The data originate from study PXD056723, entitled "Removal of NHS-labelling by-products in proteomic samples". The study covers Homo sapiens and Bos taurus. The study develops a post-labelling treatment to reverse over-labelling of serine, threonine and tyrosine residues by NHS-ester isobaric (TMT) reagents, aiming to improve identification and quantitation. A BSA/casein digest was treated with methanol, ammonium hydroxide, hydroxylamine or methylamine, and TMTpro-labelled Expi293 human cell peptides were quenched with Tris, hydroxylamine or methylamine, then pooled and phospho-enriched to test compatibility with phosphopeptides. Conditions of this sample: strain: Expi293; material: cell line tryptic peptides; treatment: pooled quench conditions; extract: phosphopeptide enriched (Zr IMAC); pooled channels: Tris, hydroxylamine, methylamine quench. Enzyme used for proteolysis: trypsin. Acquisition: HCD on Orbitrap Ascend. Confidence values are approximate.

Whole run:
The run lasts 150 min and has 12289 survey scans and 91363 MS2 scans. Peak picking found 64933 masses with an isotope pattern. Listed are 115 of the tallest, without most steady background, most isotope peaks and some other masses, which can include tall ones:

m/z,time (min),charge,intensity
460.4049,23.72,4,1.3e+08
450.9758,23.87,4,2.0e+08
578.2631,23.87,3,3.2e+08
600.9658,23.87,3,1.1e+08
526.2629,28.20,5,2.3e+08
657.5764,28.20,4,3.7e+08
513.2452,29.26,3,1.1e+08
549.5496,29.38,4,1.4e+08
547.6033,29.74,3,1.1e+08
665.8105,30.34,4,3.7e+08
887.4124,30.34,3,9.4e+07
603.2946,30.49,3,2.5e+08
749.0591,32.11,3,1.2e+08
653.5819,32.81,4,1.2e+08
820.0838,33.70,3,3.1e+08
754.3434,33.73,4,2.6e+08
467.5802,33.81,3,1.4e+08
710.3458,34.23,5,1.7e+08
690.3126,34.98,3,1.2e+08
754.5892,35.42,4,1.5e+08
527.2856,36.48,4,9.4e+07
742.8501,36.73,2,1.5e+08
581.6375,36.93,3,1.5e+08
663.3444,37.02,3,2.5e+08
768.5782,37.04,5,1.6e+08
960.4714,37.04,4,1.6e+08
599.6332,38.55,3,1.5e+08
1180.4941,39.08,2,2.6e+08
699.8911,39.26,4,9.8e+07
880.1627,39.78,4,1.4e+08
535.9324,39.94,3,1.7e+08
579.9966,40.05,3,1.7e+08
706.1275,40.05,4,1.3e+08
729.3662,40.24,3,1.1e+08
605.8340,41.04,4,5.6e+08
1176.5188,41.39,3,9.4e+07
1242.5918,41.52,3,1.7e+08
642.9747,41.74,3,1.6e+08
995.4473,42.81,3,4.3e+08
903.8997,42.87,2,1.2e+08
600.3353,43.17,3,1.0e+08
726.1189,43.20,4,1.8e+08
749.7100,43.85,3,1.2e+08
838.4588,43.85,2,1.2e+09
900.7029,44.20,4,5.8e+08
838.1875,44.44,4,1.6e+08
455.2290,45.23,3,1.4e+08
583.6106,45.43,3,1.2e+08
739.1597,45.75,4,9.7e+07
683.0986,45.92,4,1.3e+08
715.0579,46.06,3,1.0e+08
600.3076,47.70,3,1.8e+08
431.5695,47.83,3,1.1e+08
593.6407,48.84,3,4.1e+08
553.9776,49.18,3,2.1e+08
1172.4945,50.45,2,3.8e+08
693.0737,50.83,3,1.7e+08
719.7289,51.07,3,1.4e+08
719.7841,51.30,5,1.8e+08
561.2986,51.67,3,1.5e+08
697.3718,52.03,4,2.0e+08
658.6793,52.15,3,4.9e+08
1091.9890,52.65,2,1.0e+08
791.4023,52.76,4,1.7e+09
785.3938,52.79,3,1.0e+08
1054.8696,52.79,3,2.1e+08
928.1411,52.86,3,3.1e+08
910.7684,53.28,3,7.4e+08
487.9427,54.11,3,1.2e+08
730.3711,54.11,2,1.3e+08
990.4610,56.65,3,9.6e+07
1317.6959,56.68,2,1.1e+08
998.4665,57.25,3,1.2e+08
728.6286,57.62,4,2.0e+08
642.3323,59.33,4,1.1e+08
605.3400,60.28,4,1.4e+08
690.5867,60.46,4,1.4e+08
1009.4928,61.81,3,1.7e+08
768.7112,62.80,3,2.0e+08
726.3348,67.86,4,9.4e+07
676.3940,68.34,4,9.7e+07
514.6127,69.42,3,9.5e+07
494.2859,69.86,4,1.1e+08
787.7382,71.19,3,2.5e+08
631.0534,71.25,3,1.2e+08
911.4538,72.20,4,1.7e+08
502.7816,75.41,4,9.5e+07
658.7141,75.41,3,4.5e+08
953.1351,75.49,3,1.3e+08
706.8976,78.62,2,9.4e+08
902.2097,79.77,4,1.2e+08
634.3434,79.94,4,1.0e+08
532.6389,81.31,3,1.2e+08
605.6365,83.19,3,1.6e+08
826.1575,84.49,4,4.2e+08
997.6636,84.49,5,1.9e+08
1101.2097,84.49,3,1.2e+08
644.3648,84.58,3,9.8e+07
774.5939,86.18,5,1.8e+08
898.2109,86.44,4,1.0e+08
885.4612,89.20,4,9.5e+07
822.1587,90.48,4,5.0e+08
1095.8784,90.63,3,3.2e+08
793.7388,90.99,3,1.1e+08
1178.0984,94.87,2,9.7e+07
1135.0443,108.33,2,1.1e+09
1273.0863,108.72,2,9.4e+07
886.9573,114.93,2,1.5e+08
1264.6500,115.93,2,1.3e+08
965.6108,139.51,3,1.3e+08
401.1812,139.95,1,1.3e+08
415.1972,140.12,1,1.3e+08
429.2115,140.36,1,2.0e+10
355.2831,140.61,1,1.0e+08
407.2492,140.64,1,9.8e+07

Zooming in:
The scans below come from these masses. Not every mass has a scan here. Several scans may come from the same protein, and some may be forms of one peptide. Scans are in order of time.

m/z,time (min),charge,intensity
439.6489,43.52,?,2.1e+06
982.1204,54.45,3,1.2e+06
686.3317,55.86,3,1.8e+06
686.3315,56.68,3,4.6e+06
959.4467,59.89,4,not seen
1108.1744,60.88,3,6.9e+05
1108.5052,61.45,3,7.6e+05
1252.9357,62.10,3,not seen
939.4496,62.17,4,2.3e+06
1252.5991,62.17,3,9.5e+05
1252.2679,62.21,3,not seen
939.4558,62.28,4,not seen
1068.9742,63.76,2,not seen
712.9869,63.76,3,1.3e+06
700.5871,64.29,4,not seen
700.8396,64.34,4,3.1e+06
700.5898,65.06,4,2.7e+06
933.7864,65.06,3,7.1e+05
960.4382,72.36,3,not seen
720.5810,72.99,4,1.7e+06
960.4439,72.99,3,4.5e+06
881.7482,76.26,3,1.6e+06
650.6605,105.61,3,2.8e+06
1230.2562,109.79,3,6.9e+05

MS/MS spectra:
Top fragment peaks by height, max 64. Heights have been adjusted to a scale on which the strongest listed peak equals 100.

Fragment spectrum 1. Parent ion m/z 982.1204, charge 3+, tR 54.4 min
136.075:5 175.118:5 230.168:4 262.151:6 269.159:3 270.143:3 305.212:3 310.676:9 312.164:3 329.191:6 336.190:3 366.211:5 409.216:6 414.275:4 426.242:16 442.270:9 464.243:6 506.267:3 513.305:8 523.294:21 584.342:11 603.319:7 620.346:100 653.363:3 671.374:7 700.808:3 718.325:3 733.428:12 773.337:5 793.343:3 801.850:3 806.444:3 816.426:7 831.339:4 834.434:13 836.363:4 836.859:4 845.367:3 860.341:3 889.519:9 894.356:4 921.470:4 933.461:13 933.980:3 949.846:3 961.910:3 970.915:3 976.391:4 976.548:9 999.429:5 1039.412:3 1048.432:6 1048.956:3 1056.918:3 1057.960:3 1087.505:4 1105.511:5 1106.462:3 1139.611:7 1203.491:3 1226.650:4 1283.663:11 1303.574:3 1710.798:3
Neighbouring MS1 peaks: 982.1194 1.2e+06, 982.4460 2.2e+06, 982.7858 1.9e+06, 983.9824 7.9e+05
Identified fragments: 620.346 is y6, 523.294 is y5, 426.242 is y4, 834.434 is b5, 733.428 is y7, 584.342 is b3, 1283.663 is y13, 889.519 is y9, 442.270 is b1, 310.676 is y6²⁺, 976.548 is y10, 513.305 is b2, 671.374 is b4, 816.426 is b5-H2O, 1139.611 is y11, 603.319 is y6-NH3, 262.151 is y5²⁺, 329.191 is y3, 409.216 is y4-NH3, 175.118 is y1, 1105.511 is b8-H3PO4, 136.075 is imm Y, 894.356 is b14-H2O²⁺, 414.275 is a1, 1226.650 is y12, 831.339 is b12²⁺, 921.470 is b6, 653.363 is b4-H2O, 506.267 is y5-NH3, 312.164 is y3-NH3, 305.212 is cleaved tag, 1203.491 is b8, 1056.918 is b17²⁺, 336.190 is b4²⁺, 718.325 is b11-H3PO4²⁺, 806.444 is a5
Call: [+304.2071]-HAASYSS[+79.9663]DSENQGSYSGVIPPPPGR 0.80; or [+304.2071]-HAASYS[+79.9663]SDSENQGSYSGVIPPPPGR 0.05
Source protein: RalBP1-associated Eps domain-containing protein 1 (REPS1, Q96D71)

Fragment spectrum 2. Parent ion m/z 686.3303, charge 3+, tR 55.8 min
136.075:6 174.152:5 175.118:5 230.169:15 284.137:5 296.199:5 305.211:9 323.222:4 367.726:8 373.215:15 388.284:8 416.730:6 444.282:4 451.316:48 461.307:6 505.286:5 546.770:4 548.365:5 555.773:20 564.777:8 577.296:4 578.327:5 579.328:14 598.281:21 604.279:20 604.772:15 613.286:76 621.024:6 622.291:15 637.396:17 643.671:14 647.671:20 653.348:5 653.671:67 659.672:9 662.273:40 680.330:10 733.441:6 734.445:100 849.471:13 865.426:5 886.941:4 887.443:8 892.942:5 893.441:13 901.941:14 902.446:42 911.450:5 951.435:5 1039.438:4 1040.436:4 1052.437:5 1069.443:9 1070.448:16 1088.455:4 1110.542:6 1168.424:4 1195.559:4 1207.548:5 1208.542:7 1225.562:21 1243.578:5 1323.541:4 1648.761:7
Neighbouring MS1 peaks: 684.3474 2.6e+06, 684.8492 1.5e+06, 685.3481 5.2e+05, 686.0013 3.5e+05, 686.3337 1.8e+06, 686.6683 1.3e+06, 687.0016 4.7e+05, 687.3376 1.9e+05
Identified fragments: 734.445 is y3, 613.286 is b8-H3PO4²⁺, 653.671 is prec-H3PO4³⁺, 451.316 is y1, 662.273 is b8²⁺, 1225.562 is b8-H3PO4, 555.773 is b7-H3PO4²⁺, 637.396 is y2, 373.215 is b4-H3PO4²⁺, 849.471 is y4, 680.330 is prec-H2O³⁺, 305.211 is cleaved tag, 367.726 is y3²⁺, 1110.542 is b7-H3PO4, 461.307 is b1, 416.730 is b5-H3PO4²⁺, 136.075 is imm Y, 284.137 is int PW, 1323.541 is b8
Call: [+304.2071]-RQSS[+79.9663]SYDDPWK[+304.2071] 0.70; or [+304.2071]-RQS[+79.9663]SSYDDPWK[+304.2071] 0.25
Source protein: RalBP1-associated Eps domain-containing protein 1 (REPS1, Q96D71)

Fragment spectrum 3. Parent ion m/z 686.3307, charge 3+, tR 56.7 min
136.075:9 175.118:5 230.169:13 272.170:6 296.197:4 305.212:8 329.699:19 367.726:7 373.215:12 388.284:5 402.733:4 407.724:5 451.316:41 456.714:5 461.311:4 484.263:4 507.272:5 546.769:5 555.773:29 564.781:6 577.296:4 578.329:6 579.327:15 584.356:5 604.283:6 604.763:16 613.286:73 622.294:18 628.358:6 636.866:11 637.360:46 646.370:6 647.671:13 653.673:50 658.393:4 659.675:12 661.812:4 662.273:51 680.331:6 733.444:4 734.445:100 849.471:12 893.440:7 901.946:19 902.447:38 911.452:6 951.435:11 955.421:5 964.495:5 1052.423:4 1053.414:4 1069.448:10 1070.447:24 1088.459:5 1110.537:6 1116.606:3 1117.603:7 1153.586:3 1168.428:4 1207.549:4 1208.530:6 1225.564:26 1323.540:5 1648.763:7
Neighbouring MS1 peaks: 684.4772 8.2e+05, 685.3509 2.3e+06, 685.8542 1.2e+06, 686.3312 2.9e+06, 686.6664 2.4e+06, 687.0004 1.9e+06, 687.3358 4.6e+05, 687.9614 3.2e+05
Identified fragments: 734.445 is y3, 613.286 is b8-H3PO4²⁺, 662.273 is b8²⁺, 653.673 is prec-H3PO4³⁺, 451.316 is y1, 555.773 is b7-H3PO4²⁺, 1225.564 is b8-H3PO4, 329.699 is b3-H3PO4²⁺, 604.763 is b7²⁺, 849.471 is y4, 373.215 is b4-H3PO4²⁺, 136.075 is imm Y, 305.212 is cleaved tag, 367.726 is y3²⁺, 680.331 is prec-H2O³⁺, 1110.537 is b7-H3PO4, 1323.540 is b8, 456.714 is b5-H2O²⁺, 964.495 is y5, 661.812 is b9-H3PO4²⁺, 461.311 is b1, 658.393 is b3-H3PO4
Call: [+304.2071]-RQS[+79.9663]SSYDDPWK[+304.2071] 0.95
Source protein: RalBP1-associated Eps domain-containing protein 1 (REPS1, Q96D71)

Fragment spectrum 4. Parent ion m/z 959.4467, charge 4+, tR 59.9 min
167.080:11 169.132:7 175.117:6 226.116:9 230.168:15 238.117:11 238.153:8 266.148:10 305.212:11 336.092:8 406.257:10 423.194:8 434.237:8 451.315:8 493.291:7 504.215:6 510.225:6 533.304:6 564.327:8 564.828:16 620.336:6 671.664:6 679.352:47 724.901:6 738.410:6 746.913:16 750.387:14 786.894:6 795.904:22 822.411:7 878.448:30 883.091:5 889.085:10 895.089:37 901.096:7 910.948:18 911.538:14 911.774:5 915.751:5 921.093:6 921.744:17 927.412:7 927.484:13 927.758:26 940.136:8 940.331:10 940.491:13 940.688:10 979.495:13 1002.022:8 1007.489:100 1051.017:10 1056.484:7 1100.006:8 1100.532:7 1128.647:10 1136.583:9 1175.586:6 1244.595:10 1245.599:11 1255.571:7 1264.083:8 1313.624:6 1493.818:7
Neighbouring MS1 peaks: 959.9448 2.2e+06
Identified fragments: 1007.489 is b7, 679.352 is b4, 878.448 is b6, 795.904 is y10²⁺, 746.913 is y10-H3PO4²⁺, 564.828 is y6²⁺, 750.387 is b5, 979.495 is a7, 305.212 is cleaved tag, 1245.599 is b10-H3PO4+i, 1244.595 is b10-H3PO4, 406.257 is b1, 1128.647 is y6, 451.315 is y1, 336.092 is int PAS[+79.9663], 564.327 is b3, 493.291 is b2, 1175.586 is b9, 786.894 is y10-H2O²⁺
Call: [+304.2071]-TSADAQEPAS[+79.9663]PVVSPQQS[+79.9663]PPTS[+79.9663]PHTWRK[+304.2071] 0.40; or [+304.2071]-TSADAQEPASPVVS[+79.9663]PQQS[+79.9663]PPTS[+79.9663]PHTWRK[+304.2071] 0.20; or [+304.2071]-TSADAQEPAS[+79.9663]PVVS[+79.9663]PQQSPPTS[+79.9663]PHTWRK[+304.2071] 0.15
Source protein: RalBP1-associated Eps domain-containing protein 1 (REPS1, Q96D71), if the peptide is right

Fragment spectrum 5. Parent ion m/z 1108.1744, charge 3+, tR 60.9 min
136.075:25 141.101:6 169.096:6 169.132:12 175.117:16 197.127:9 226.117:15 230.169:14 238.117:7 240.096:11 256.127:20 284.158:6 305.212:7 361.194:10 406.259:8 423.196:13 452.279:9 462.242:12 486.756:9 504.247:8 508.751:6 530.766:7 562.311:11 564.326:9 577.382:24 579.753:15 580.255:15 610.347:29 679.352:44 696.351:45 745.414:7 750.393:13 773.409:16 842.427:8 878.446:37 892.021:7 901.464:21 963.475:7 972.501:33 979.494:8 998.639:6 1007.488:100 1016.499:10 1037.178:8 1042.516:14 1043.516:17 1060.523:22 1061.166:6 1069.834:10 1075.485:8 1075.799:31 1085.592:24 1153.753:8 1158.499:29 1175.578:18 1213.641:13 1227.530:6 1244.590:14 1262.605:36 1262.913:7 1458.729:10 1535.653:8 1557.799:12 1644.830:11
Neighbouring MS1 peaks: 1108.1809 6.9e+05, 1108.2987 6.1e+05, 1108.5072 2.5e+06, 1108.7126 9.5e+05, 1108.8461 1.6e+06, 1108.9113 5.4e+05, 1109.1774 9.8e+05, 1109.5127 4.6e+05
Identified fragments: 1007.488 is b7, 696.351 is y5, 679.352 is b4, 878.446 is b6, 1262.605 is b10, 1158.499 is y9, 1060.523 is y9-H3PO4, 256.127 is int PAS, 1175.578 is b9, 175.117 is y1, 580.255 is y9²⁺+i, 579.753 is y9²⁺, 226.117 is int PQ, 1244.590 is b10-H2O, 750.393 is b5, 1557.799 is b13, 169.132 is int PV-CO, 462.242 is y3, 1644.830 is b14, 1458.729 is b12, 361.194 is y2, 197.127 is int PV, 564.326 is b3, 406.259 is b1, 979.494 is a7, 305.212 is cleaved tag, 238.117 is int PAS-H2O, 530.766 is y9-H3PO4²⁺, 963.475 is y8-H3PO4, 141.101 is int PA-CO, 169.096 is int PA, 1227.530 is y10-H3PO4, 284.158 is int SPV
Call: [+304.2071]-TSADAQEPASPVVSPQQS[+79.9663]PPTS[+79.9663]PHTWR 0.90; or [+304.2071]-TSADAQEPASPVVSPQQS[+79.9663]PPT[+79.9663]SPHTWR 0.05
Source protein: RalBP1-associated Eps domain-containing protein 1 (REPS1, Q96D71)

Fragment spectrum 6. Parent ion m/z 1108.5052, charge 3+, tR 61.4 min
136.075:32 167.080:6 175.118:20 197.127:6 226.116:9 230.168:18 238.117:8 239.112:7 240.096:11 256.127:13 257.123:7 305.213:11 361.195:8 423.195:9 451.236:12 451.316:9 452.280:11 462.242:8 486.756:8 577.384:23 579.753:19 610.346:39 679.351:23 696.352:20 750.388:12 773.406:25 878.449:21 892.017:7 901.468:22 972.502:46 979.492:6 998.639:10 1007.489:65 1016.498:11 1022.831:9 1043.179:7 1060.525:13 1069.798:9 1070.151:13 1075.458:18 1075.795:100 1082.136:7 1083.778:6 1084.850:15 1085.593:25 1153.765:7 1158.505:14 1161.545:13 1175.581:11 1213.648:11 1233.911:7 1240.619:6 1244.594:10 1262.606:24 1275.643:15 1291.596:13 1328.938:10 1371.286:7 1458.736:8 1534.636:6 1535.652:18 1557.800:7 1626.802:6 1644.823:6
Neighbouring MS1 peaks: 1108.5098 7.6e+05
Identified fragments: 1007.489 is b7, 1262.606 is b10, 679.351 is b4, 878.449 is b6, 696.352 is y5, 175.118 is y1, 579.753 is y9²⁺, 1158.505 is y9, 1060.525 is y9-H3PO4, 256.127 is int PAS, 750.388 is b5, 1175.581 is b9, 305.213 is cleaved tag, 1244.594 is b10-H2O, 238.117 is int PAS-H2O, 361.195 is y2, 1458.736 is b12, 462.242 is y3, 1557.800 is b13, 1644.823 is b14, 1626.802 is b14-H2O, 979.492 is a7
Call: [+304.2071]-TSADAQEPASPVVSPQQS[+79.9663]PPTS[+79.9663]PHTWR with an M+1 precursor 0.90; or [+304.2071]-TSADAQEPASPVVSPQQS[+79.9663]PPT[+79.9663]SPHTWR with an M+1 precursor 0.05
Source protein: RalBP1-associated Eps domain-containing protein 1 (REPS1, Q96D71)

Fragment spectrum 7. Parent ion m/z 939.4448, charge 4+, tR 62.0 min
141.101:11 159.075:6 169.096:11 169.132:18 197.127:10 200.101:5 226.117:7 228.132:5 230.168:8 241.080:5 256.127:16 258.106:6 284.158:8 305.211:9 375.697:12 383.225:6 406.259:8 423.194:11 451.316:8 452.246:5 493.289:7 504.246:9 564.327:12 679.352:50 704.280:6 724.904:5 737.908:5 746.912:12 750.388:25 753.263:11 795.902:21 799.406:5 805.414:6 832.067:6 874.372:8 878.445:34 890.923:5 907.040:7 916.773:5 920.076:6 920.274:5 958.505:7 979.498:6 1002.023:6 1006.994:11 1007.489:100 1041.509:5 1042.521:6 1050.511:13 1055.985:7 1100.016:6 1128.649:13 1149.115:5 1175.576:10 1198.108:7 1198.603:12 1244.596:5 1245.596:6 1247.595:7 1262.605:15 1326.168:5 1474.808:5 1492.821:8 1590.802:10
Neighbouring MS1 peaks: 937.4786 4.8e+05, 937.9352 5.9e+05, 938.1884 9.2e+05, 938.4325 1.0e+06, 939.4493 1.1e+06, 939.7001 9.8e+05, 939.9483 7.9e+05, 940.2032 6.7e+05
Compared with scan 5, this peptide measures about 432.25 Da heavier. Shared peaks include that scan's b1, b3, b4, b5, b6, b7, b9 and b10.
Identified fragments: 1007.489 is b7, 679.352 is b4, 878.445 is b6, 750.388 is b5, 795.902 is y10²⁺, 169.132 is int PV-CO, 256.127 is int PAS, 1262.605 is b10, 1128.649 is y6, 1050.511 is y15-H3PO4²⁺, 564.327 is b3, 1198.603 is y18-H3PO4²⁺+i, 746.912 is y10-H3PO4²⁺, 1006.994 is y14-H3PO4²⁺, 141.101 is int PA-CO, 169.096 is int PA, 1175.576 is b9, 197.127 is int PV, 1590.802 is y10, 305.211 is cleaved tag, 406.259 is b1, 1492.821 is y10-H3PO4, 451.316 is y1, 284.158 is int SPV, 1055.985 is y14²⁺, 226.117 is int PQ, 1198.108 is y18-H3PO4²⁺, 493.289 is b2, 1245.596 is b10-H2O+i, 383.225 is int SPVV, 258.106 is int QE, 979.498 is a7, 159.075 is int SA, 200.101 is int AQ, 916.773 is y21³⁺, 452.246 is int PASPV, 1244.596 is b10-H2O
Call: [+304.2071]-TSADAQEPASPVVSPQQS[+79.9663]PPTS[+79.9663]PHTWRK[+304.2071] 0.90; or [+304.2071]-TSADAQEPASPVVSPQQS[+79.9663]PPT[+79.9663]SPHTWRK[+304.2071] 0.10
Source protein: RalBP1-associated Eps domain-containing protein 1 (REPS1, Q96D71)

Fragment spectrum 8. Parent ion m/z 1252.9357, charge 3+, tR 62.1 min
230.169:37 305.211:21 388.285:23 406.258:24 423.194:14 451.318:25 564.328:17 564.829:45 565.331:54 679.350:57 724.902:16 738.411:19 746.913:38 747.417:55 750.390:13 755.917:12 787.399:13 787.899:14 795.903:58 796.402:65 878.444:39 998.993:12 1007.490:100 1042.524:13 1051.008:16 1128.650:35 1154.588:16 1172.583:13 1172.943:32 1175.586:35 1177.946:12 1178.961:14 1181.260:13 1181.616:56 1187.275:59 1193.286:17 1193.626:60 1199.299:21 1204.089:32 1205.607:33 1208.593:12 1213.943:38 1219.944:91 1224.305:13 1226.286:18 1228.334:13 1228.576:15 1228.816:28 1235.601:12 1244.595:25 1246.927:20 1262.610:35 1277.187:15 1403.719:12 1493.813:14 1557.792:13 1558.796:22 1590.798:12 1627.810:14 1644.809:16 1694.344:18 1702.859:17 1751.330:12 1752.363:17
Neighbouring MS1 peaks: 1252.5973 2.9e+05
Identified fragments: 1007.490 is b7, 796.402 is y10²⁺+i, 795.903 is y10²⁺, 679.350 is b4, 747.417 is y10-H3PO4²⁺+i, 565.331 is y6²⁺+i, 564.829 is y6²⁺, 878.444 is b6, 746.913 is y10-H3PO4²⁺, 1262.610 is b10, 1128.650 is y6, 1175.586 is b9, 1244.595 is b10-H2O, 451.318 is y1, 406.258 is b1, 1558.796 is b13+i, 305.211 is cleaved tag, 564.328 is b3, 1644.809 is b14, 1627.810 is b14-NH3, 750.390 is b5, 1557.792 is b13, 1590.798 is y10
Call: [+304.2071]-TSADAQEPASPVVSPQQS[+79.9663]PPTS[+79.9663]PHTWRK[+304.2071] with an M+2 precursor 0.80
Source protein: RalBP1-associated Eps domain-containing protein 1 (REPS1, Q96D71), if the peptide is right

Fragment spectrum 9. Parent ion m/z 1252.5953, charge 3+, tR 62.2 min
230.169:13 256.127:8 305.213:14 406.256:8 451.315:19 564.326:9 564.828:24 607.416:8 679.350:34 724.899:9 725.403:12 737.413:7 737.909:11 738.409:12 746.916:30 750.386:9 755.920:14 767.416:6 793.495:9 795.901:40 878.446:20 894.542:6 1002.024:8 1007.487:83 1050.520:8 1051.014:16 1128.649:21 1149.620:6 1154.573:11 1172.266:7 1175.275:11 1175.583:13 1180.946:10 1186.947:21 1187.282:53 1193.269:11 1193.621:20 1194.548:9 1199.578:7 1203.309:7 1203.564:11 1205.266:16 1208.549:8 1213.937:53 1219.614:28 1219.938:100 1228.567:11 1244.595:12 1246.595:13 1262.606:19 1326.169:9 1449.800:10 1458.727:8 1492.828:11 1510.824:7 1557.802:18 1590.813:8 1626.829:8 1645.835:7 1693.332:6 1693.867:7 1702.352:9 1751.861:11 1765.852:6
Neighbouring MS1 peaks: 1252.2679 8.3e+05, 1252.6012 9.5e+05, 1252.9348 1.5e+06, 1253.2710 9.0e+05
Identified fragments: 1219.938 is prec-H3PO4³⁺+i, 1007.487 is b7, 795.901 is y10²⁺, 679.350 is b4, 746.916 is y10-H3PO4²⁺, 1219.614 is prec-H3PO4³⁺, 564.828 is y6²⁺, 1128.649 is y6, 878.446 is b6, 1262.606 is b10, 451.315 is y1, 1557.802 is b13, 1051.014 is y15-H3PO4²⁺+i, 305.213 is cleaved tag, 1175.583 is b9, 1246.595 is prec-NH3³⁺, 1244.595 is b10-H2O, 1492.828 is y10-H3PO4, 793.495 is y3, 750.386 is b5, 564.326 is b3, 406.256 is b1, 607.416 is y2, 1050.520 is y15-H3PO4²⁺, 1458.727 is b12, 256.127 is int PAS, 1626.829 is b14-H2O, 894.542 is y4
Call: [+304.2071]-TSADAQEPASPVVSPQQS[+79.9663]PPTS[+79.9663]PHTWRK[+304.2071] with an M+1 precursor 0.85; or [+304.2071]-TSADAQEPASPVVS[+79.9663]PQQSPPTS[+79.9663]PHTWRK[+304.2071] with an M+1 precursor 0.05; or [+304.2071]-TSADAQEPASPVVSPQQS[+79.9663]PPT[+79.9663]SPHTWRK[+304.2071] with an M+1 precursor 0.05
Source protein: RalBP1-associated Eps domain-containing protein 1 (REPS1, Q96D71)

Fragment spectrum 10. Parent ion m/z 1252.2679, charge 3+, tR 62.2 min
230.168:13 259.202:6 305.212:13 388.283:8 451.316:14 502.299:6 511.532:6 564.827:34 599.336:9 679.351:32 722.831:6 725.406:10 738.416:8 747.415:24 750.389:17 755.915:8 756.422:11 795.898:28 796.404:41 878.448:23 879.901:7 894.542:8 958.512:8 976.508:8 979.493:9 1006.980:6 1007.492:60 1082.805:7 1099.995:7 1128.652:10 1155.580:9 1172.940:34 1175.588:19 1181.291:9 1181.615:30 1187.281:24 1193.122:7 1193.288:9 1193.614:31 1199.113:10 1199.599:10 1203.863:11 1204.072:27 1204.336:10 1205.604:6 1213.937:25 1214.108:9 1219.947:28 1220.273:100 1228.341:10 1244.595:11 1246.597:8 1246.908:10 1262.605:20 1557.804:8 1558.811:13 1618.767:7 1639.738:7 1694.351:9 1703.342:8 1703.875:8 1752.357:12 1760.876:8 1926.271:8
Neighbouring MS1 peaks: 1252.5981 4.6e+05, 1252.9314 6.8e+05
Same neutral mass as scan 7, in a different charge state and at about the same time. Recurring here: scan 7's b5, b6, b7, b9, b10, y1, y6 and y10²⁺.
Identified fragments: 1007.492 is b7, 796.404 is y10²⁺+i, 564.827 is y6²⁺, 679.351 is b4, 795.898 is y10²⁺, 878.448 is b6, 1262.605 is b10, 1175.588 is b9, 750.389 is b5, 451.316 is y1, 305.212 is cleaved tag, 1558.811 is b13+i, 1244.595 is b10-H2O, 1128.652 is y6, 599.336 is y7-H3PO4²⁺, 979.493 is a7, 1557.804 is b13, 1246.597 is prec-NH3³⁺, 894.542 is y4, 1006.980 is y14-H3PO4²⁺
Call: [+304.2071]-TSADAQEPASPVVSPQQS[+79.9663]PPTS[+79.9663]PHTWRK[+304.2071] 0.70; or [+304.2071]-TSADAQEPASPVVS[+79.9663]PQQSPPTS[+79.9663]PHTWRK[+304.2071] 0.15
Source protein: RalBP1-associated Eps domain-containing protein 1 (REPS1, Q96D71)

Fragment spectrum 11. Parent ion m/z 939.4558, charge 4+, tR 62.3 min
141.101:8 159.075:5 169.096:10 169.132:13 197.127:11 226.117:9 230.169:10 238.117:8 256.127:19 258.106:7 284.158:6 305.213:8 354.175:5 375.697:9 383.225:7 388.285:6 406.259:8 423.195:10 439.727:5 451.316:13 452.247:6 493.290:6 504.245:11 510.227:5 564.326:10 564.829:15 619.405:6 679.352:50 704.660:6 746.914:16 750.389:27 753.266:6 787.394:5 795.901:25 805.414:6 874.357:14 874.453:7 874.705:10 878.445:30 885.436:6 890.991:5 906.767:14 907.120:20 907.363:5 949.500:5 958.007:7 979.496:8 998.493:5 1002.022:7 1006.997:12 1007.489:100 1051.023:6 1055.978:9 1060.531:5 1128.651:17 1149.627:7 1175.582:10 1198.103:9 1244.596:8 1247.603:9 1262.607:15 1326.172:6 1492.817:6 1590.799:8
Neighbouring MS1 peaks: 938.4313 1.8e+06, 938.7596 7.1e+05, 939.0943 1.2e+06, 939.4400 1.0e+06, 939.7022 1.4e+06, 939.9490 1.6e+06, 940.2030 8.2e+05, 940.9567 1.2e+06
Same precursor as scan 7 and at about the same time. Recurring here: that scan's b7, b9, b10, y1, y6, y10, y10²⁺ and y14²⁺.
Identified fragments: 1007.489 is b7, 679.352 is b4, 878.445 is b6, 750.389 is b5, 795.901 is y10²⁺, 256.127 is int PAS, 1128.651 is y6, 746.914 is y10-H3PO4²⁺, 1262.607 is b10, 564.829 is y6²⁺, 451.316 is y1, 169.132 is int PV-CO, 1006.997 is y14-H3PO4²⁺, 197.127 is int PV, 169.096 is int PA, 1175.582 is b9, 564.326 is b3, 1198.103 is y18-H3PO4²⁺, 1055.978 is y14²⁺, 226.117 is int PQ, 1590.799 is y10, 979.496 is a7, 141.101 is int PA-CO, 305.213 is cleaved tag, 406.259 is b1, 1244.596 is b10-H2O, 238.117 is int PAS-H2O, 258.106 is int QE, 383.225 is int SPVV, 1492.817 is y10-H3PO4, 493.290 is b2, 452.247 is int PASPV, 284.158 is int SPV, 159.075 is int SA, 787.394 is y10-NH3²⁺, 354.175 is int PQQ
Call: [+304.2071]-TSADAQEPASPVVSPQQS[+79.9663]PPTS[+79.9663]PHTWRK[+304.2071] 0.80; or [+304.2071]-TSADAQEPASPVVSPQQS[+79.9663]PPT[+79.9663]SPHTWRK[+304.2071] 0.05
Source protein: RalBP1-associated Eps domain-containing protein 1 (REPS1, Q96D71)

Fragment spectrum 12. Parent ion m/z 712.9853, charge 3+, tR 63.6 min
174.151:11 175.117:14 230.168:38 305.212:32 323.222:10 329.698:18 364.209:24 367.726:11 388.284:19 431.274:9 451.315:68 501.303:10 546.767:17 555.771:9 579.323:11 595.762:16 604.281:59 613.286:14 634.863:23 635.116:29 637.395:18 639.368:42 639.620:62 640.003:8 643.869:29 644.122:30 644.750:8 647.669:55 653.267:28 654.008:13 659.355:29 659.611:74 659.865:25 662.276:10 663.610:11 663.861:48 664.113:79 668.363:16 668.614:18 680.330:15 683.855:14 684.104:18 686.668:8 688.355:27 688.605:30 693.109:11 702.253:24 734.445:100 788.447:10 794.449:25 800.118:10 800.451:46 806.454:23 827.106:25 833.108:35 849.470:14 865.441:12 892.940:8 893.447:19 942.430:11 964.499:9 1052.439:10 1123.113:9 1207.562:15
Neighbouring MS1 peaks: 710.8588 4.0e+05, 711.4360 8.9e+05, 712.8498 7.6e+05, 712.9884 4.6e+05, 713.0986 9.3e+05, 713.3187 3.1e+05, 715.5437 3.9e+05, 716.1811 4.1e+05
Identified fragments: 734.445 is y3, 451.315 is y1, 305.212 is cleaved tag, 653.267 is b8-H3PO4²⁺, 702.253 is b8²⁺, 329.698 is b3-H3PO4²⁺, 637.395 is y2, 595.762 is b7-H3PO4²⁺, 680.330 is prec-H3PO4³⁺, 849.470 is y4, 367.726 is y3²⁺, 555.771 is y6-NH3²⁺, 964.499 is y5, 644.750 is b7²⁺
Call: [+304.2071]-RQS[+79.9663]S[+79.9663]SYDDPWK[+304.2071] 0.45; or [+304.2071]-RQS[+79.9663]SS[+79.9663]YDDPWK[+304.2071] 0.25; or [+304.2071]-RQS[+79.9663]SSY[+79.9663]DDPWK[+304.2071] 0.20
Source protein: RalBP1-associated Eps domain-containing protein 1 (REPS1, Q96D71)

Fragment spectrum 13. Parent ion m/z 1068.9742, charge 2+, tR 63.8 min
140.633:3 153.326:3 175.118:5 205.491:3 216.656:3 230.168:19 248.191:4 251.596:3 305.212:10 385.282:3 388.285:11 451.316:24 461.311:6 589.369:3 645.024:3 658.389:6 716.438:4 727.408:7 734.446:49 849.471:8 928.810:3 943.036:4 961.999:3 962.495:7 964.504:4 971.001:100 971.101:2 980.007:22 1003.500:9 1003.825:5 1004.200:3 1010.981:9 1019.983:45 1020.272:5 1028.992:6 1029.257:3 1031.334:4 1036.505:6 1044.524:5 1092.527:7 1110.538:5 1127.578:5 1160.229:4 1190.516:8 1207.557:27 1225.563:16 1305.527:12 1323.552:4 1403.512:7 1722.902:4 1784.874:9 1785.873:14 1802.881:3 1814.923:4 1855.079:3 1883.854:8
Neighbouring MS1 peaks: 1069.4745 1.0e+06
Identified fragments: 734.446 is y3, 1019.983 is prec-H3PO4²⁺, 451.316 is y1, 1305.527 is b8-H3PO4, 305.212 is cleaved tag, 849.471 is y4, 1190.516 is b7-H3PO4, 1403.512 is b8, 461.311 is b1, 658.389 is b3-H3PO4, 1110.538 is y6-NH3, 716.438 is y3-H2O, 964.504 is y5, 589.369 is b2
Call: [+304.2071]-RQS[+79.9663]SS[+79.9663]YDDPWK[+304.2071] 0.45; or [+304.2071]-RQS[+79.9663]S[+79.9663]SYDDPWK[+304.2071] 0.35; or [+304.2071]-RQSS[+79.9663]S[+79.9663]YDDPWK[+304.2071] 0.15
Source protein: RalBP1-associated Eps domain-containing protein 1 (REPS1, Q96D71)

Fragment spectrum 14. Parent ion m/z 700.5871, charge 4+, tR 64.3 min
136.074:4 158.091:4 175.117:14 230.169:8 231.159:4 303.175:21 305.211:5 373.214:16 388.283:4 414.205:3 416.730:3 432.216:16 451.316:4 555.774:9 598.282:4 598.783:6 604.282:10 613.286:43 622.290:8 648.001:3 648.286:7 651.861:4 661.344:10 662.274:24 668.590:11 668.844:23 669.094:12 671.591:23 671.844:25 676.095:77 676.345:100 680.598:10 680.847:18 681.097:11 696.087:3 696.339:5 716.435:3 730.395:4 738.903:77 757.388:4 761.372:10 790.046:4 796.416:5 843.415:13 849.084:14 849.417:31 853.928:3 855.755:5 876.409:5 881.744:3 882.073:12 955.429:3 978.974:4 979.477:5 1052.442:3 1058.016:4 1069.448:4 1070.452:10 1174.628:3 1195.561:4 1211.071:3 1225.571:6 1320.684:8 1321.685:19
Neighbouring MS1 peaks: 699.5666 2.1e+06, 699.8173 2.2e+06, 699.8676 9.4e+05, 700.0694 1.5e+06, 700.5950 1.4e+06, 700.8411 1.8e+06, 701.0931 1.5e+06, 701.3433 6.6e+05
Identified fragments: 676.345 is prec-H3PO4⁴⁺+i, 738.903 is y9²⁺, 676.095 is prec-H3PO4⁴⁺, 613.286 is b8-H3PO4²⁺, 662.274 is b8²⁺, 303.175 is y2, 373.214 is b4-H3PO4²⁺, 432.216 is y3, 175.117 is y1, 761.372 is y6, 555.774 is b7-H3PO4²⁺, 648.286 is y5, 1225.571 is b8-H3PO4, 796.416 is y10²⁺, 979.477 is y13²⁺+i, 696.339 is prec-H2O⁴⁺+i, 305.211 is cleaved tag, 136.074 is imm Y, 730.395 is y9-NH3²⁺, 158.091 is y1-NH3, 978.974 is y13²⁺, 231.159 is b1²⁺, 790.046 is b14³⁺, 416.730 is b5-H3PO4²⁺, 716.435 is int PWK[+304.2071], 853.928 is y11²⁺, 414.205 is y3-H2O, 696.087 is prec-H2O⁴⁺
Call: [+304.2071]-RQSS[+79.9663]SYDDPWK[+304.2071]ITDEQR 0.70; or [+304.2071]-RQS[+79.9663]SSYDDPWK[+304.2071]ITDEQR 0.25
Source protein: RalBP1-associated Eps domain-containing protein 1 (REPS1, Q96D71)

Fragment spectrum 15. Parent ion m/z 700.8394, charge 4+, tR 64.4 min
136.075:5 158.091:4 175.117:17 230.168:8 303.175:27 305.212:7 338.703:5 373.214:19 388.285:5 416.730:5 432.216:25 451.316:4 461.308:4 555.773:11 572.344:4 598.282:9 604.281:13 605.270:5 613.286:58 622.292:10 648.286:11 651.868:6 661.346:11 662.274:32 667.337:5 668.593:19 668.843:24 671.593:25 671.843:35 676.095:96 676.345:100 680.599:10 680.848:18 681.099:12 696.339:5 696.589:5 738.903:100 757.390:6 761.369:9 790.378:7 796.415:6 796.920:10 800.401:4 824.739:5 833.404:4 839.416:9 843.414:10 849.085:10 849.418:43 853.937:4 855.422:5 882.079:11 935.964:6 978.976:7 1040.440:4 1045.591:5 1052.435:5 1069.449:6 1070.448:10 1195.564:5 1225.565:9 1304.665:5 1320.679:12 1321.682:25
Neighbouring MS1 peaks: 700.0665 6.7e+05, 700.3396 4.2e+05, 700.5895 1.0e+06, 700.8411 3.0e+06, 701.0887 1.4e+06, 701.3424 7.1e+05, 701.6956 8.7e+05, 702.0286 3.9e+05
Identified fragments: 738.903 is y9²⁺, 676.345 is prec-H3PO4⁴⁺+i, 676.095 is prec-H3PO4⁴⁺, 613.286 is b8-H3PO4²⁺, 662.274 is b8²⁺, 303.175 is y2, 432.216 is y3, 373.214 is b4-H3PO4²⁺, 175.117 is y1, 555.773 is b7-H3PO4²⁺, 648.286 is y5, 796.920 is y10²⁺+i, 761.369 is y6, 1225.565 is b8-H3PO4, 305.212 is cleaved tag, 978.976 is y13²⁺, 796.415 is y10²⁺, 1045.591 is int PWK[+304.2071]ITD, 416.730 is b5-H3PO4²⁺, 136.075 is imm Y, 338.703 is b3²⁺, 572.344 is b2-NH3, 853.937 is y11²⁺, 158.091 is y1-NH3, 461.308 is b1
Call: [+304.2071]-RQSS[+79.9663]SYDDPWK[+304.2071]ITDEQR with an M+1 precursor 0.95
Source protein: RalBP1-associated Eps domain-containing protein 1 (REPS1, Q96D71)

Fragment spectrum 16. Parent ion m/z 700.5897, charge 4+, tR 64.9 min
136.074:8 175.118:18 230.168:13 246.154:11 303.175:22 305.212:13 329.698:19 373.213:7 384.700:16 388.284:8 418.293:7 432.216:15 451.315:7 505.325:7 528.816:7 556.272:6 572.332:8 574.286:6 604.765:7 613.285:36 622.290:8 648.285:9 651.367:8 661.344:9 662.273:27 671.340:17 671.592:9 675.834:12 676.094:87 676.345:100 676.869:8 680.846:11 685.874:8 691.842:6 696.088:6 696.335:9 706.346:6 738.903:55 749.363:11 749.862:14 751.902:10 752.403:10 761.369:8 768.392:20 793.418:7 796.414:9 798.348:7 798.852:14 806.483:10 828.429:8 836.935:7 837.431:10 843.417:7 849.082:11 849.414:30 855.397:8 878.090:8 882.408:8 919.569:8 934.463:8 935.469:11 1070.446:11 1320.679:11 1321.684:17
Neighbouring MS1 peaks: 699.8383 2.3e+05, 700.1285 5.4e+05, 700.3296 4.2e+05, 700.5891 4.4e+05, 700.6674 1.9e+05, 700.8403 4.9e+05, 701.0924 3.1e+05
Compared with scan 3, the neutral mass is about 742.36 Da heavier. Shared peaks include scan 3's b7²⁺ and b8²⁺. Moved by the same mass, divided by the ion's charge: that scan's y3²⁺ to 738.903 (y9²⁺ here).
Identified fragments: 676.345 is prec-H3PO4⁴⁺+i, 676.094 is prec-H3PO4⁴⁺, 738.903 is y9²⁺, 613.285 is b8-H3PO4²⁺, 662.273 is b8²⁺, 303.175 is y2, 329.698 is b3-H3PO4²⁺, 175.118 is y1, 432.216 is y3, 305.212 is cleaved tag, 935.469 is y12²⁺, 796.414 is y10²⁺, 696.335 is prec-NH3⁴⁺, 648.285 is y5, 136.074 is imm Y, 572.332 is b2-NH3, 761.369 is y6, 373.213 is b4-H3PO4²⁺, 604.765 is b7²⁺, 696.088 is prec-H2O⁴⁺
Call: [+304.2071]-RQS[+79.9663]SSYDDPWK[+304.2071]ITDEQR 0.95; or [+304.2071]-RQSS[+79.9663]SYDDPWK[+304.2071]ITDEQR 0.05
Source protein: RalBP1-associated Eps domain-containing protein 1 (REPS1, Q96D71)

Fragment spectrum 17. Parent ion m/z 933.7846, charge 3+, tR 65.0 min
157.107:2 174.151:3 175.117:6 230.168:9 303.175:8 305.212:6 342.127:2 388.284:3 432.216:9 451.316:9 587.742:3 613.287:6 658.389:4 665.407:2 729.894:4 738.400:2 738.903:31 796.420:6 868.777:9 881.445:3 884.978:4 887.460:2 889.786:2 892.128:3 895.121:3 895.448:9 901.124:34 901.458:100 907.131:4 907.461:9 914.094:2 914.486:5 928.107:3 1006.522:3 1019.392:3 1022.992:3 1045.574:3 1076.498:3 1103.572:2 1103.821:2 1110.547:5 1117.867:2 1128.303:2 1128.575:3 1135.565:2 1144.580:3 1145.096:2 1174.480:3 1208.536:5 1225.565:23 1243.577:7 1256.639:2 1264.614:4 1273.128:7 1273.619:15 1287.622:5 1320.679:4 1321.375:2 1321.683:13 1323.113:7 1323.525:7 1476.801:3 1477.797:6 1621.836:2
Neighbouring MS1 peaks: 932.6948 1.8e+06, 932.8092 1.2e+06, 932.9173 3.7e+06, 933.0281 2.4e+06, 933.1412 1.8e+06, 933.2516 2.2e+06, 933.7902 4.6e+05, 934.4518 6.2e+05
Identified fragments: 901.458 is prec-H3PO4³⁺+i, 901.124 is prec-H3PO4³⁺, 738.903 is y9²⁺, 1225.565 is b8-H3PO4, 432.216 is y3, 303.175 is y2, 613.287 is b8-H3PO4²⁺, 796.420 is y10²⁺, 305.212 is cleaved tag, 175.117 is y1, 1110.547 is b7-H3PO4, 658.389 is b3-H2O, 729.894 is y9-H2O²⁺, 1476.801 is y9, 928.107 is prec-NH3³⁺, 157.107 is y1-H2O
Call: [+304.2071]-RQSSS[+79.9663]YDDPWK[+304.2071]ITDEQR 0.30; or [+304.2071]-RQS[+79.9663]SSYDDPWK[+304.2071]ITDEQR 0.30; or [+304.2071]-RQSS[+79.9663]SYDDPWK[+304.2071]ITDEQR 0.30
Source protein: RalBP1-associated Eps domain-containing protein 1 (REPS1, Q96D71)

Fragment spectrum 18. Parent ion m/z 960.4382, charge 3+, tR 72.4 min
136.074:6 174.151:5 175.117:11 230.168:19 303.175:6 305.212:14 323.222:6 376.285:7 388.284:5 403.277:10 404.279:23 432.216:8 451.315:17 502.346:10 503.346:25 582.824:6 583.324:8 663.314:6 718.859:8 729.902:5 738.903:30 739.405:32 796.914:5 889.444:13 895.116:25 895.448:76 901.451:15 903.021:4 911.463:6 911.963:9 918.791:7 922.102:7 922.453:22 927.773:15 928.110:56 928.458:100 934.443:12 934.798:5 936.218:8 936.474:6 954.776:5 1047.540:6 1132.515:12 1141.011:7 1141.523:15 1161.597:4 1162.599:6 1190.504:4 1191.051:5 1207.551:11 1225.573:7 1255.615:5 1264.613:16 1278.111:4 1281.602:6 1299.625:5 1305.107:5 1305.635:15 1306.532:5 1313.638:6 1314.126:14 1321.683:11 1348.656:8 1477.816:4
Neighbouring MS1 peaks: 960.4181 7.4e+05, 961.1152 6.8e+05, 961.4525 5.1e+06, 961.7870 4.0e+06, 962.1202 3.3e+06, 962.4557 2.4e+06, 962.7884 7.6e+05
Identified fragments: 927.773 is prec-H3PO4³⁺, 305.212 is cleaved tag, 175.117 is y1, 432.216 is y3, 1225.573 is b8-H3PO4, 303.175 is y2, 136.074 is imm Y, 729.902 is y9-H3PO4²⁺, 954.776 is prec-NH3³⁺, 1306.532 is b8-NH3, 1255.615 is y7-H2O, 1190.504 is b7-H2O
Call: [+304.2071]-RQSS[+79.9663]SYDDPWK[+304.2071]IT[+79.9663]DEQR 0.20; or [+304.2071]-RQS[+79.9663]SSYDDPWK[+304.2071]IT[+79.9663]DEQR 0.15; or [+304.2071]-RQSSS[+79.9663]YDDPWK[+304.2071]IT[+79.9663]DEQR 0.15; or [+304.2071]-RQSS[+79.9663]S[+79.9663]YDDPWK[+304.2071]ITDEQR 0.10
Source protein: RalBP1-associated Eps domain-containing protein 1 (REPS1, Q96D71), if the peptide is right

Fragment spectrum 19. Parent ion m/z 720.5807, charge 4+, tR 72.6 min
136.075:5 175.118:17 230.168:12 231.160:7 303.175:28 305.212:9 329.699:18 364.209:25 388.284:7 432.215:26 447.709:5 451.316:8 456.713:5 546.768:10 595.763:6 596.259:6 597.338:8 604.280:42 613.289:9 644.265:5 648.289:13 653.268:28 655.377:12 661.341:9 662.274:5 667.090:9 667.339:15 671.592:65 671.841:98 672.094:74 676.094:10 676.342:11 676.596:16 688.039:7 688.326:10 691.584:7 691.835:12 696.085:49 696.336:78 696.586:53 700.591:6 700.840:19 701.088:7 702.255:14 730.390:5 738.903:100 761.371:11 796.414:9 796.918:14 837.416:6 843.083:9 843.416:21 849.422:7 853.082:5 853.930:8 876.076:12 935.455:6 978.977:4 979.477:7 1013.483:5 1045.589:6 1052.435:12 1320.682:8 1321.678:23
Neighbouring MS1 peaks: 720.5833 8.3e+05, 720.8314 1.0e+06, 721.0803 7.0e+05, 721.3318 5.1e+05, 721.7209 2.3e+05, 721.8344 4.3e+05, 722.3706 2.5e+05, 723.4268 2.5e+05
Against scan 16, the neutral mass is about 79.96 Da heavier. The peaks in common include that scan's y1, y2, y3, y5, y6, y9²⁺, y10²⁺ and y12²⁺. Shifted by that mass, divided by the ion's charge: scan 16's b8²⁺ to 702.255.
Identified fragments: 738.903 is y9²⁺, 696.336 is prec-H3PO4⁴⁺+i, 696.586 is prec-H3PO4⁴⁺+2i, 696.085 is prec-H3PO4⁴⁺, 653.268 is b8-H3PO4²⁺, 303.175 is y2, 432.215 is y3, 329.699 is b3-H3PO4²⁺, 175.118 is y1, 702.255 is b8²⁺, 796.918 is y10²⁺+i, 648.289 is y5, 761.371 is y6, 796.414 is y10²⁺, 305.212 is cleaved tag, 597.338 is y7²⁺, 853.930 is y11²⁺, 979.477 is y13²⁺+i, 231.160 is b1²⁺, 596.259 is b7-H3PO4²⁺+i, 1045.589 is int PWK[+304.2071]ITD, 595.763 is b7-H3PO4²⁺, 935.455 is y12²⁺, 1013.483 is y14-H3PO4²⁺, 136.075 is imm Y, 730.390 is y9-NH3²⁺, 456.713 is b5-H3PO4²⁺, 978.977 is y13²⁺
Call: [+304.2071]-RQS[+79.9663]S[+79.9663]SYDDPWK[+304.2071]ITDEQR 0.65; or [+304.2071]-RQS[+79.9663]SS[+79.9663]YDDPWK[+304.2071]ITDEQR 0.30
Source protein: RalBP1-associated Eps domain-containing protein 1 (REPS1, Q96D71)

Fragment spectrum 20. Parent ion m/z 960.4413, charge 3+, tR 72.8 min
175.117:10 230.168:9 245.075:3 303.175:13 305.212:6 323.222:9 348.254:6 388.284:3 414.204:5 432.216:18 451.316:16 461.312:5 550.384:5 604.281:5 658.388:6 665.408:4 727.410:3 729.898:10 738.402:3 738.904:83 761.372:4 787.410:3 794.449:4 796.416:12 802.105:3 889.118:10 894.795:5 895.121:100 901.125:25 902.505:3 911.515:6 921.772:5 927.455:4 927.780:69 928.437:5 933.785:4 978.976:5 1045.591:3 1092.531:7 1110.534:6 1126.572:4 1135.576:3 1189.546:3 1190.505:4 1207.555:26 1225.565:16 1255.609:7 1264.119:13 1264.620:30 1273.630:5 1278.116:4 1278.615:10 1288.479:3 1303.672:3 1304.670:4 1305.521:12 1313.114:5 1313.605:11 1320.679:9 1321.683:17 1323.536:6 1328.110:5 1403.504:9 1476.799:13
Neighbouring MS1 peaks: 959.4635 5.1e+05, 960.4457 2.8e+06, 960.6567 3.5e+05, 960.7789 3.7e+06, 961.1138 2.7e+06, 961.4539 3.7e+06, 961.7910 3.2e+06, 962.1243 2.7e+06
Against scan 16, the neutral mass is about 79.97 Da heavier. The peaks in common include that scan's y1, y2, y3, y6, y9²⁺ and y10²⁺.
Identified fragments: 738.904 is y9²⁺, 927.780 is prec-H3PO4³⁺, 432.216 is y3, 303.175 is y2, 1476.799 is y9, 796.416 is y10²⁺, 1305.521 is b8-H3PO4, 729.898 is y9-H2O²⁺, 175.117 is y1, 1403.504 is b8, 305.212 is cleaved tag, 658.388 is b3-H3PO4, 978.976 is y13²⁺, 461.312 is b1, 414.204 is y3-H2O, 1190.505 is b7-H3PO4, 761.372 is y6, 787.410 is y10-H2O²⁺, 1045.591 is int PWK[+304.2071]ITD, 1288.479 is b7
Call: [+304.2071]-RQS[+79.9663]S[+79.9663]SYDDPWK[+304.2071]ITDEQR 0.65; or [+304.2071]-RQS[+79.9663]SS[+79.9663]YDDPWK[+304.2071]ITDEQR 0.15; or [+304.2071]-RQSS[+79.9663]S[+79.9663]YDDPWK[+304.2071]ITDEQR 0.05; or [+304.2071]-RQS[+79.9663]SSY[+79.9663]DDPWK[+304.2071]ITDEQR 0.05
Source protein: RalBP1-associated Eps domain-containing protein 1 (REPS1, Q96D71)

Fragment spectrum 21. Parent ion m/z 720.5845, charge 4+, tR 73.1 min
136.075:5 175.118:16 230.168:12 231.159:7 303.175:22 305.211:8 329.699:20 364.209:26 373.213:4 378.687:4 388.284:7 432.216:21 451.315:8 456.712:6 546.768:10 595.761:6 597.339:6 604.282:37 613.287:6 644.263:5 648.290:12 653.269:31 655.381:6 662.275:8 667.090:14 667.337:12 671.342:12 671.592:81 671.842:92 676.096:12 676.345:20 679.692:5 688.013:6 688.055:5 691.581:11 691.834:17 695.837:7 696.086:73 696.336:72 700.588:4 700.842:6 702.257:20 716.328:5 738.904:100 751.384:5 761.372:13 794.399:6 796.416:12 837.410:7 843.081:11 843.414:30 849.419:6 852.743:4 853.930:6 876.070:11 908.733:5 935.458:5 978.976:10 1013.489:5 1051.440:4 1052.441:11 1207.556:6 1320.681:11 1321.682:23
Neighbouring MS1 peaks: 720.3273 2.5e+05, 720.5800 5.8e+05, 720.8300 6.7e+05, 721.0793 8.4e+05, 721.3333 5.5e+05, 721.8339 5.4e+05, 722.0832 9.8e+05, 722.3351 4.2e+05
Compared with scan 16, the neutral mass is about 79.98 Da heavier. Shared peaks include that scan's y1, y2, y3, y5, y6, y9²⁺, y10²⁺ and y12²⁺. Shifted by that mass, divided by the ion's charge: that scan's b8²⁺ to 702.257.
Identified fragments: 738.904 is y9²⁺, 696.086 is prec-H3PO4⁴⁺, 696.336 is prec-H3PO4⁴⁺+i, 653.269 is b8-H3PO4²⁺, 303.175 is y2, 432.216 is y3, 702.257 is b8²⁺, 329.699 is b3-H3PO4²⁺, 175.118 is y1, 761.372 is y6, 648.290 is y5, 796.416 is y10²⁺, 978.976 is y13²⁺, 305.211 is cleaved tag, 231.159 is b1²⁺, 595.761 is b7-H3PO4²⁺, 853.930 is y11²⁺, 597.339 is y7²⁺, 456.712 is b5-H3PO4²⁺, 1013.489 is y14-H3PO4²⁺, 935.458 is y12²⁺, 716.328 is prec-NH3⁴⁺, 136.075 is imm Y, 378.687 is b3²⁺
Call: [+304.2071]-RQS[+79.9663]S[+79.9663]SYDDPWK[+304.2071]ITDEQR 0.55; or [+304.2071]-RQS[+79.9663]SS[+79.9663]YDDPWK[+304.2071]ITDEQR 0.45
Source protein: RalBP1-associated Eps domain-containing protein 1 (REPS1, Q96D71)

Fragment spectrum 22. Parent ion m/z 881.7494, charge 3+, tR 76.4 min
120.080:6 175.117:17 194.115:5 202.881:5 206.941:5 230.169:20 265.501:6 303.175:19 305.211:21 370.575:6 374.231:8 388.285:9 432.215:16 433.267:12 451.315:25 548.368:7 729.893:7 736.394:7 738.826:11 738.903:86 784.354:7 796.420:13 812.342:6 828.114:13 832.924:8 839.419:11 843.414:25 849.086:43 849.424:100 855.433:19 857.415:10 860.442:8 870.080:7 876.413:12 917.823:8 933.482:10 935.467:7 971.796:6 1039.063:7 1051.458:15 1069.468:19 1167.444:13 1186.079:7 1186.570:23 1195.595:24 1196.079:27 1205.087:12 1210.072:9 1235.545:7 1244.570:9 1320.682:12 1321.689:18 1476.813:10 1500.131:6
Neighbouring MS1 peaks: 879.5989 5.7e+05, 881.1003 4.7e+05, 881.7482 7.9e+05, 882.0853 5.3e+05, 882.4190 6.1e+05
Identified fragments: 849.424 is prec-H3PO4³⁺+i, 738.903 is y9²⁺, 849.086 is prec-H3PO4³⁺, 305.211 is cleaved tag, 1069.468 is b7-H3PO4, 303.175 is y2, 175.117 is y1, 432.215 is y3, 796.420 is y10²⁺, 1167.444 is b7, 433.267 is b1, 839.419 is b5-H3PO4, 1476.813 is y9, 1186.079 is b15-H3PO4²⁺, 935.467 is y12²⁺, 729.893 is y9-H2O²⁺
Call: [+304.2071]-QS[+79.9663]SSYDDPWK[+304.2071]ITDEQR 0.40; or [+304.2071]-QSSS[+79.9663]YDDPWK[+304.2071]ITDEQR 0.30; or [+304.2071]-QSS[+79.9663]SYDDPWK[+304.2071]ITDEQR 0.25
Source protein: RalBP1-associated Eps domain-containing protein 1 (REPS1, Q96D71)

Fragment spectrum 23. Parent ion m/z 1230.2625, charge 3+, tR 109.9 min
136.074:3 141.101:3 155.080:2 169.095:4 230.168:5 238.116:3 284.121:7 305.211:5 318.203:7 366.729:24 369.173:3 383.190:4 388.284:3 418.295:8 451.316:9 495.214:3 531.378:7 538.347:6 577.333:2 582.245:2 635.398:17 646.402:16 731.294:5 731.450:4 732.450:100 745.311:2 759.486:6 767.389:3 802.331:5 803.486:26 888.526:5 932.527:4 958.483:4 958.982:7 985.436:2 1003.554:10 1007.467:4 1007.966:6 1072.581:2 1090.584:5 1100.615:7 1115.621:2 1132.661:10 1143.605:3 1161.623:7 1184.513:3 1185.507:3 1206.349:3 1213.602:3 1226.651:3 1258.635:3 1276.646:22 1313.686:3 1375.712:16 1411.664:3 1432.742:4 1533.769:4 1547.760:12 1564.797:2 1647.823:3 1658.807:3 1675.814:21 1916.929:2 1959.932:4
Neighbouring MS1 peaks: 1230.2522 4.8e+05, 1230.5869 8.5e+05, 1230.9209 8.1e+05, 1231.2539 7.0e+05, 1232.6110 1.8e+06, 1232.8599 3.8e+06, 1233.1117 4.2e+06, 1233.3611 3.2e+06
Identified fragments: 732.450 is y4, 803.486 is y5, 366.729 is y4²⁺, 1276.646 is b9, 1675.814 is b13, 635.398 is y3, 1375.712 is b10, 646.402 is b3, 1547.760 is b12, 1003.554 is b6, 451.316 is y1, 418.295 is b1, 531.378 is b2, 1161.623 is b8, 318.203 is y3²⁺, 958.982 is y17-H3PO4²⁺+i, 1100.615 is y8, 284.121 is int PGE, 759.486 is b4, 538.347 is y2, 1007.966 is y17²⁺+i, 888.526 is b5, 1090.584 is b7, 305.211 is cleaved tag, 958.483 is y17-H3PO4²⁺, 383.190 is int PGEV, 1007.467 is y17²⁺, 1533.769 is y13-H3PO4, 1432.742 is b11, 932.527 is y6, 169.095 is int PA, 1258.635 is b9-H2O, 1226.651 is y10-H3PO4, 1313.686 is y11-H3PO4, 369.173 is int PAEA, 1143.605 is b8-H2O, 767.389 is y13-H3PO4²⁺, 1647.823 is a13, 136.074 is imm Y, 1411.664 is y11, 141.101 is int PA-CO, 155.080 is int PG, 1072.581 is b7-H2O
Call: [+304.2071]-LIDLEDSADVGDQPGEVGYSGS[+79.9663]PAEAPPSK[+304.2071] 0.90; or [+304.2071]-LIDLEDSADVGDQPGEVGYS[+79.9663]GSPAEAPPSK[+304.2071] 0.05
Source protein: RalBP1-associated Eps domain-containing protein 1 (REPS1, Q96D71)

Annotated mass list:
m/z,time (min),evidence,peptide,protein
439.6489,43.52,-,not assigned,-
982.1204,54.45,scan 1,[+304.2071]-HAASYSS[+79.9663]DSENQGSYSGVIPPPPGR (site uncertain),REPS1
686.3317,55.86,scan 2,[+304.2071]-RQSS[+79.9663]SYDDPWK[+304.2071] (site uncertain),REPS1
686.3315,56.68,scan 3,[+304.2071]-RQS[+79.9663]SSYDDPWK[+304.2071],REPS1
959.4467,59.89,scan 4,[+304.2071]-TSADAQEPAS[+79.9663]PVVSPQQS[+79.9663]PPTS[+79.9663]PHTWRK[+304.2071] (only a guess),"REPS1, if the peptide is right"
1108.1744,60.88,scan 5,[+304.2071]-TSADAQEPASPVVSPQQS[+79.9663]PPTS[+79.9663]PHTWR (site uncertain),REPS1
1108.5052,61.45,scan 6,[+304.2071]-TSADAQEPASPVVSPQQS[+79.9663]PPTS[+79.9663]PHTWR with an M+1 precursor (site uncertain),REPS1
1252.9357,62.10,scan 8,[+304.2071]-TSADAQEPASPVVSPQQS[+79.9663]PPTS[+79.9663]PHTWRK[+304.2071] with an M+2 precursor (uncertain),"REPS1, if the peptide is right"
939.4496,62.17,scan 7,[+304.2071]-TSADAQEPASPVVSPQQS[+79.9663]PPTS[+79.9663]PHTWRK[+304.2071] (site uncertain),REPS1
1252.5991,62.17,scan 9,[+304.2071]-TSADAQEPASPVVSPQQS[+79.9663]PPTS[+79.9663]PHTWRK[+304.2071] with an M+1 precursor (site uncertain),REPS1
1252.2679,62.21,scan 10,[+304.2071]-TSADAQEPASPVVSPQQS[+79.9663]PPTS[+79.9663]PHTWRK[+304.2071] (site uncertain),REPS1
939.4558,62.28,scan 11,[+304.2071]-TSADAQEPASPVVSPQQS[+79.9663]PPTS[+79.9663]PHTWRK[+304.2071] (site uncertain),REPS1
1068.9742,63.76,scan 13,[+304.2071]-RQS[+79.9663]SS[+79.9663]YDDPWK[+304.2071] (site uncertain),REPS1
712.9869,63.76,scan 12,[+304.2071]-RQS[+79.9663]S[+79.9663]SYDDPWK[+304.2071] (site uncertain),REPS1
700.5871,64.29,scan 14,[+304.2071]-RQSS[+79.9663]SYDDPWK[+304.2071]ITDEQR (site uncertain),REPS1
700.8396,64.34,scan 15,[+304.2071]-RQSS[+79.9663]SYDDPWK[+304.2071]ITDEQR with an M+1 precursor,REPS1
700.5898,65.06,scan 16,[+304.2071]-RQS[+79.9663]SSYDDPWK[+304.2071]ITDEQR (site uncertain),REPS1
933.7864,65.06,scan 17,[+304.2071]-RQSSS[+79.9663]YDDPWK[+304.2071]ITDEQR (site uncertain),REPS1
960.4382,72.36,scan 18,[+304.2071]-RQSS[+79.9663]SYDDPWK[+304.2071]IT[+79.9663]DEQR (only a guess),"REPS1, if the peptide is right"
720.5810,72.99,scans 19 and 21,[+304.2071]-RQS[+79.9663]S[+79.9663]SYDDPWK[+304.2071]ITDEQR (site uncertain),REPS1
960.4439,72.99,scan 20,[+304.2071]-RQS[+79.9663]S[+79.9663]SYDDPWK[+304.2071]ITDEQR (site uncertain),REPS1
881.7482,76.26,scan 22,[+304.2071]-QS[+79.9663]SSYDDPWK[+304.2071]ITDEQR (site uncertain),REPS1
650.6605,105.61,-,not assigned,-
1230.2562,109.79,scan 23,[+304.2071]-LIDLEDSADVGDQPGEVGYSGS[+79.9663]PAEAPPSK[+304.2071] (site uncertain),REPS1

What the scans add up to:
- Scans 1, 2, 3, 5, 6, 7, 9, 10, 11, 12, 13, 14, 15, 16, 17, 19, 20, 21, 22 and 23: 7 peptides of RalBP1-associated Eps domain-containing protein 1 (REPS1, Q96D71). These scans cover residues 112-136, 153-180, 270-286 and 371-400 of its 796 residues. Scans 4, 8 and 18 may belong here too.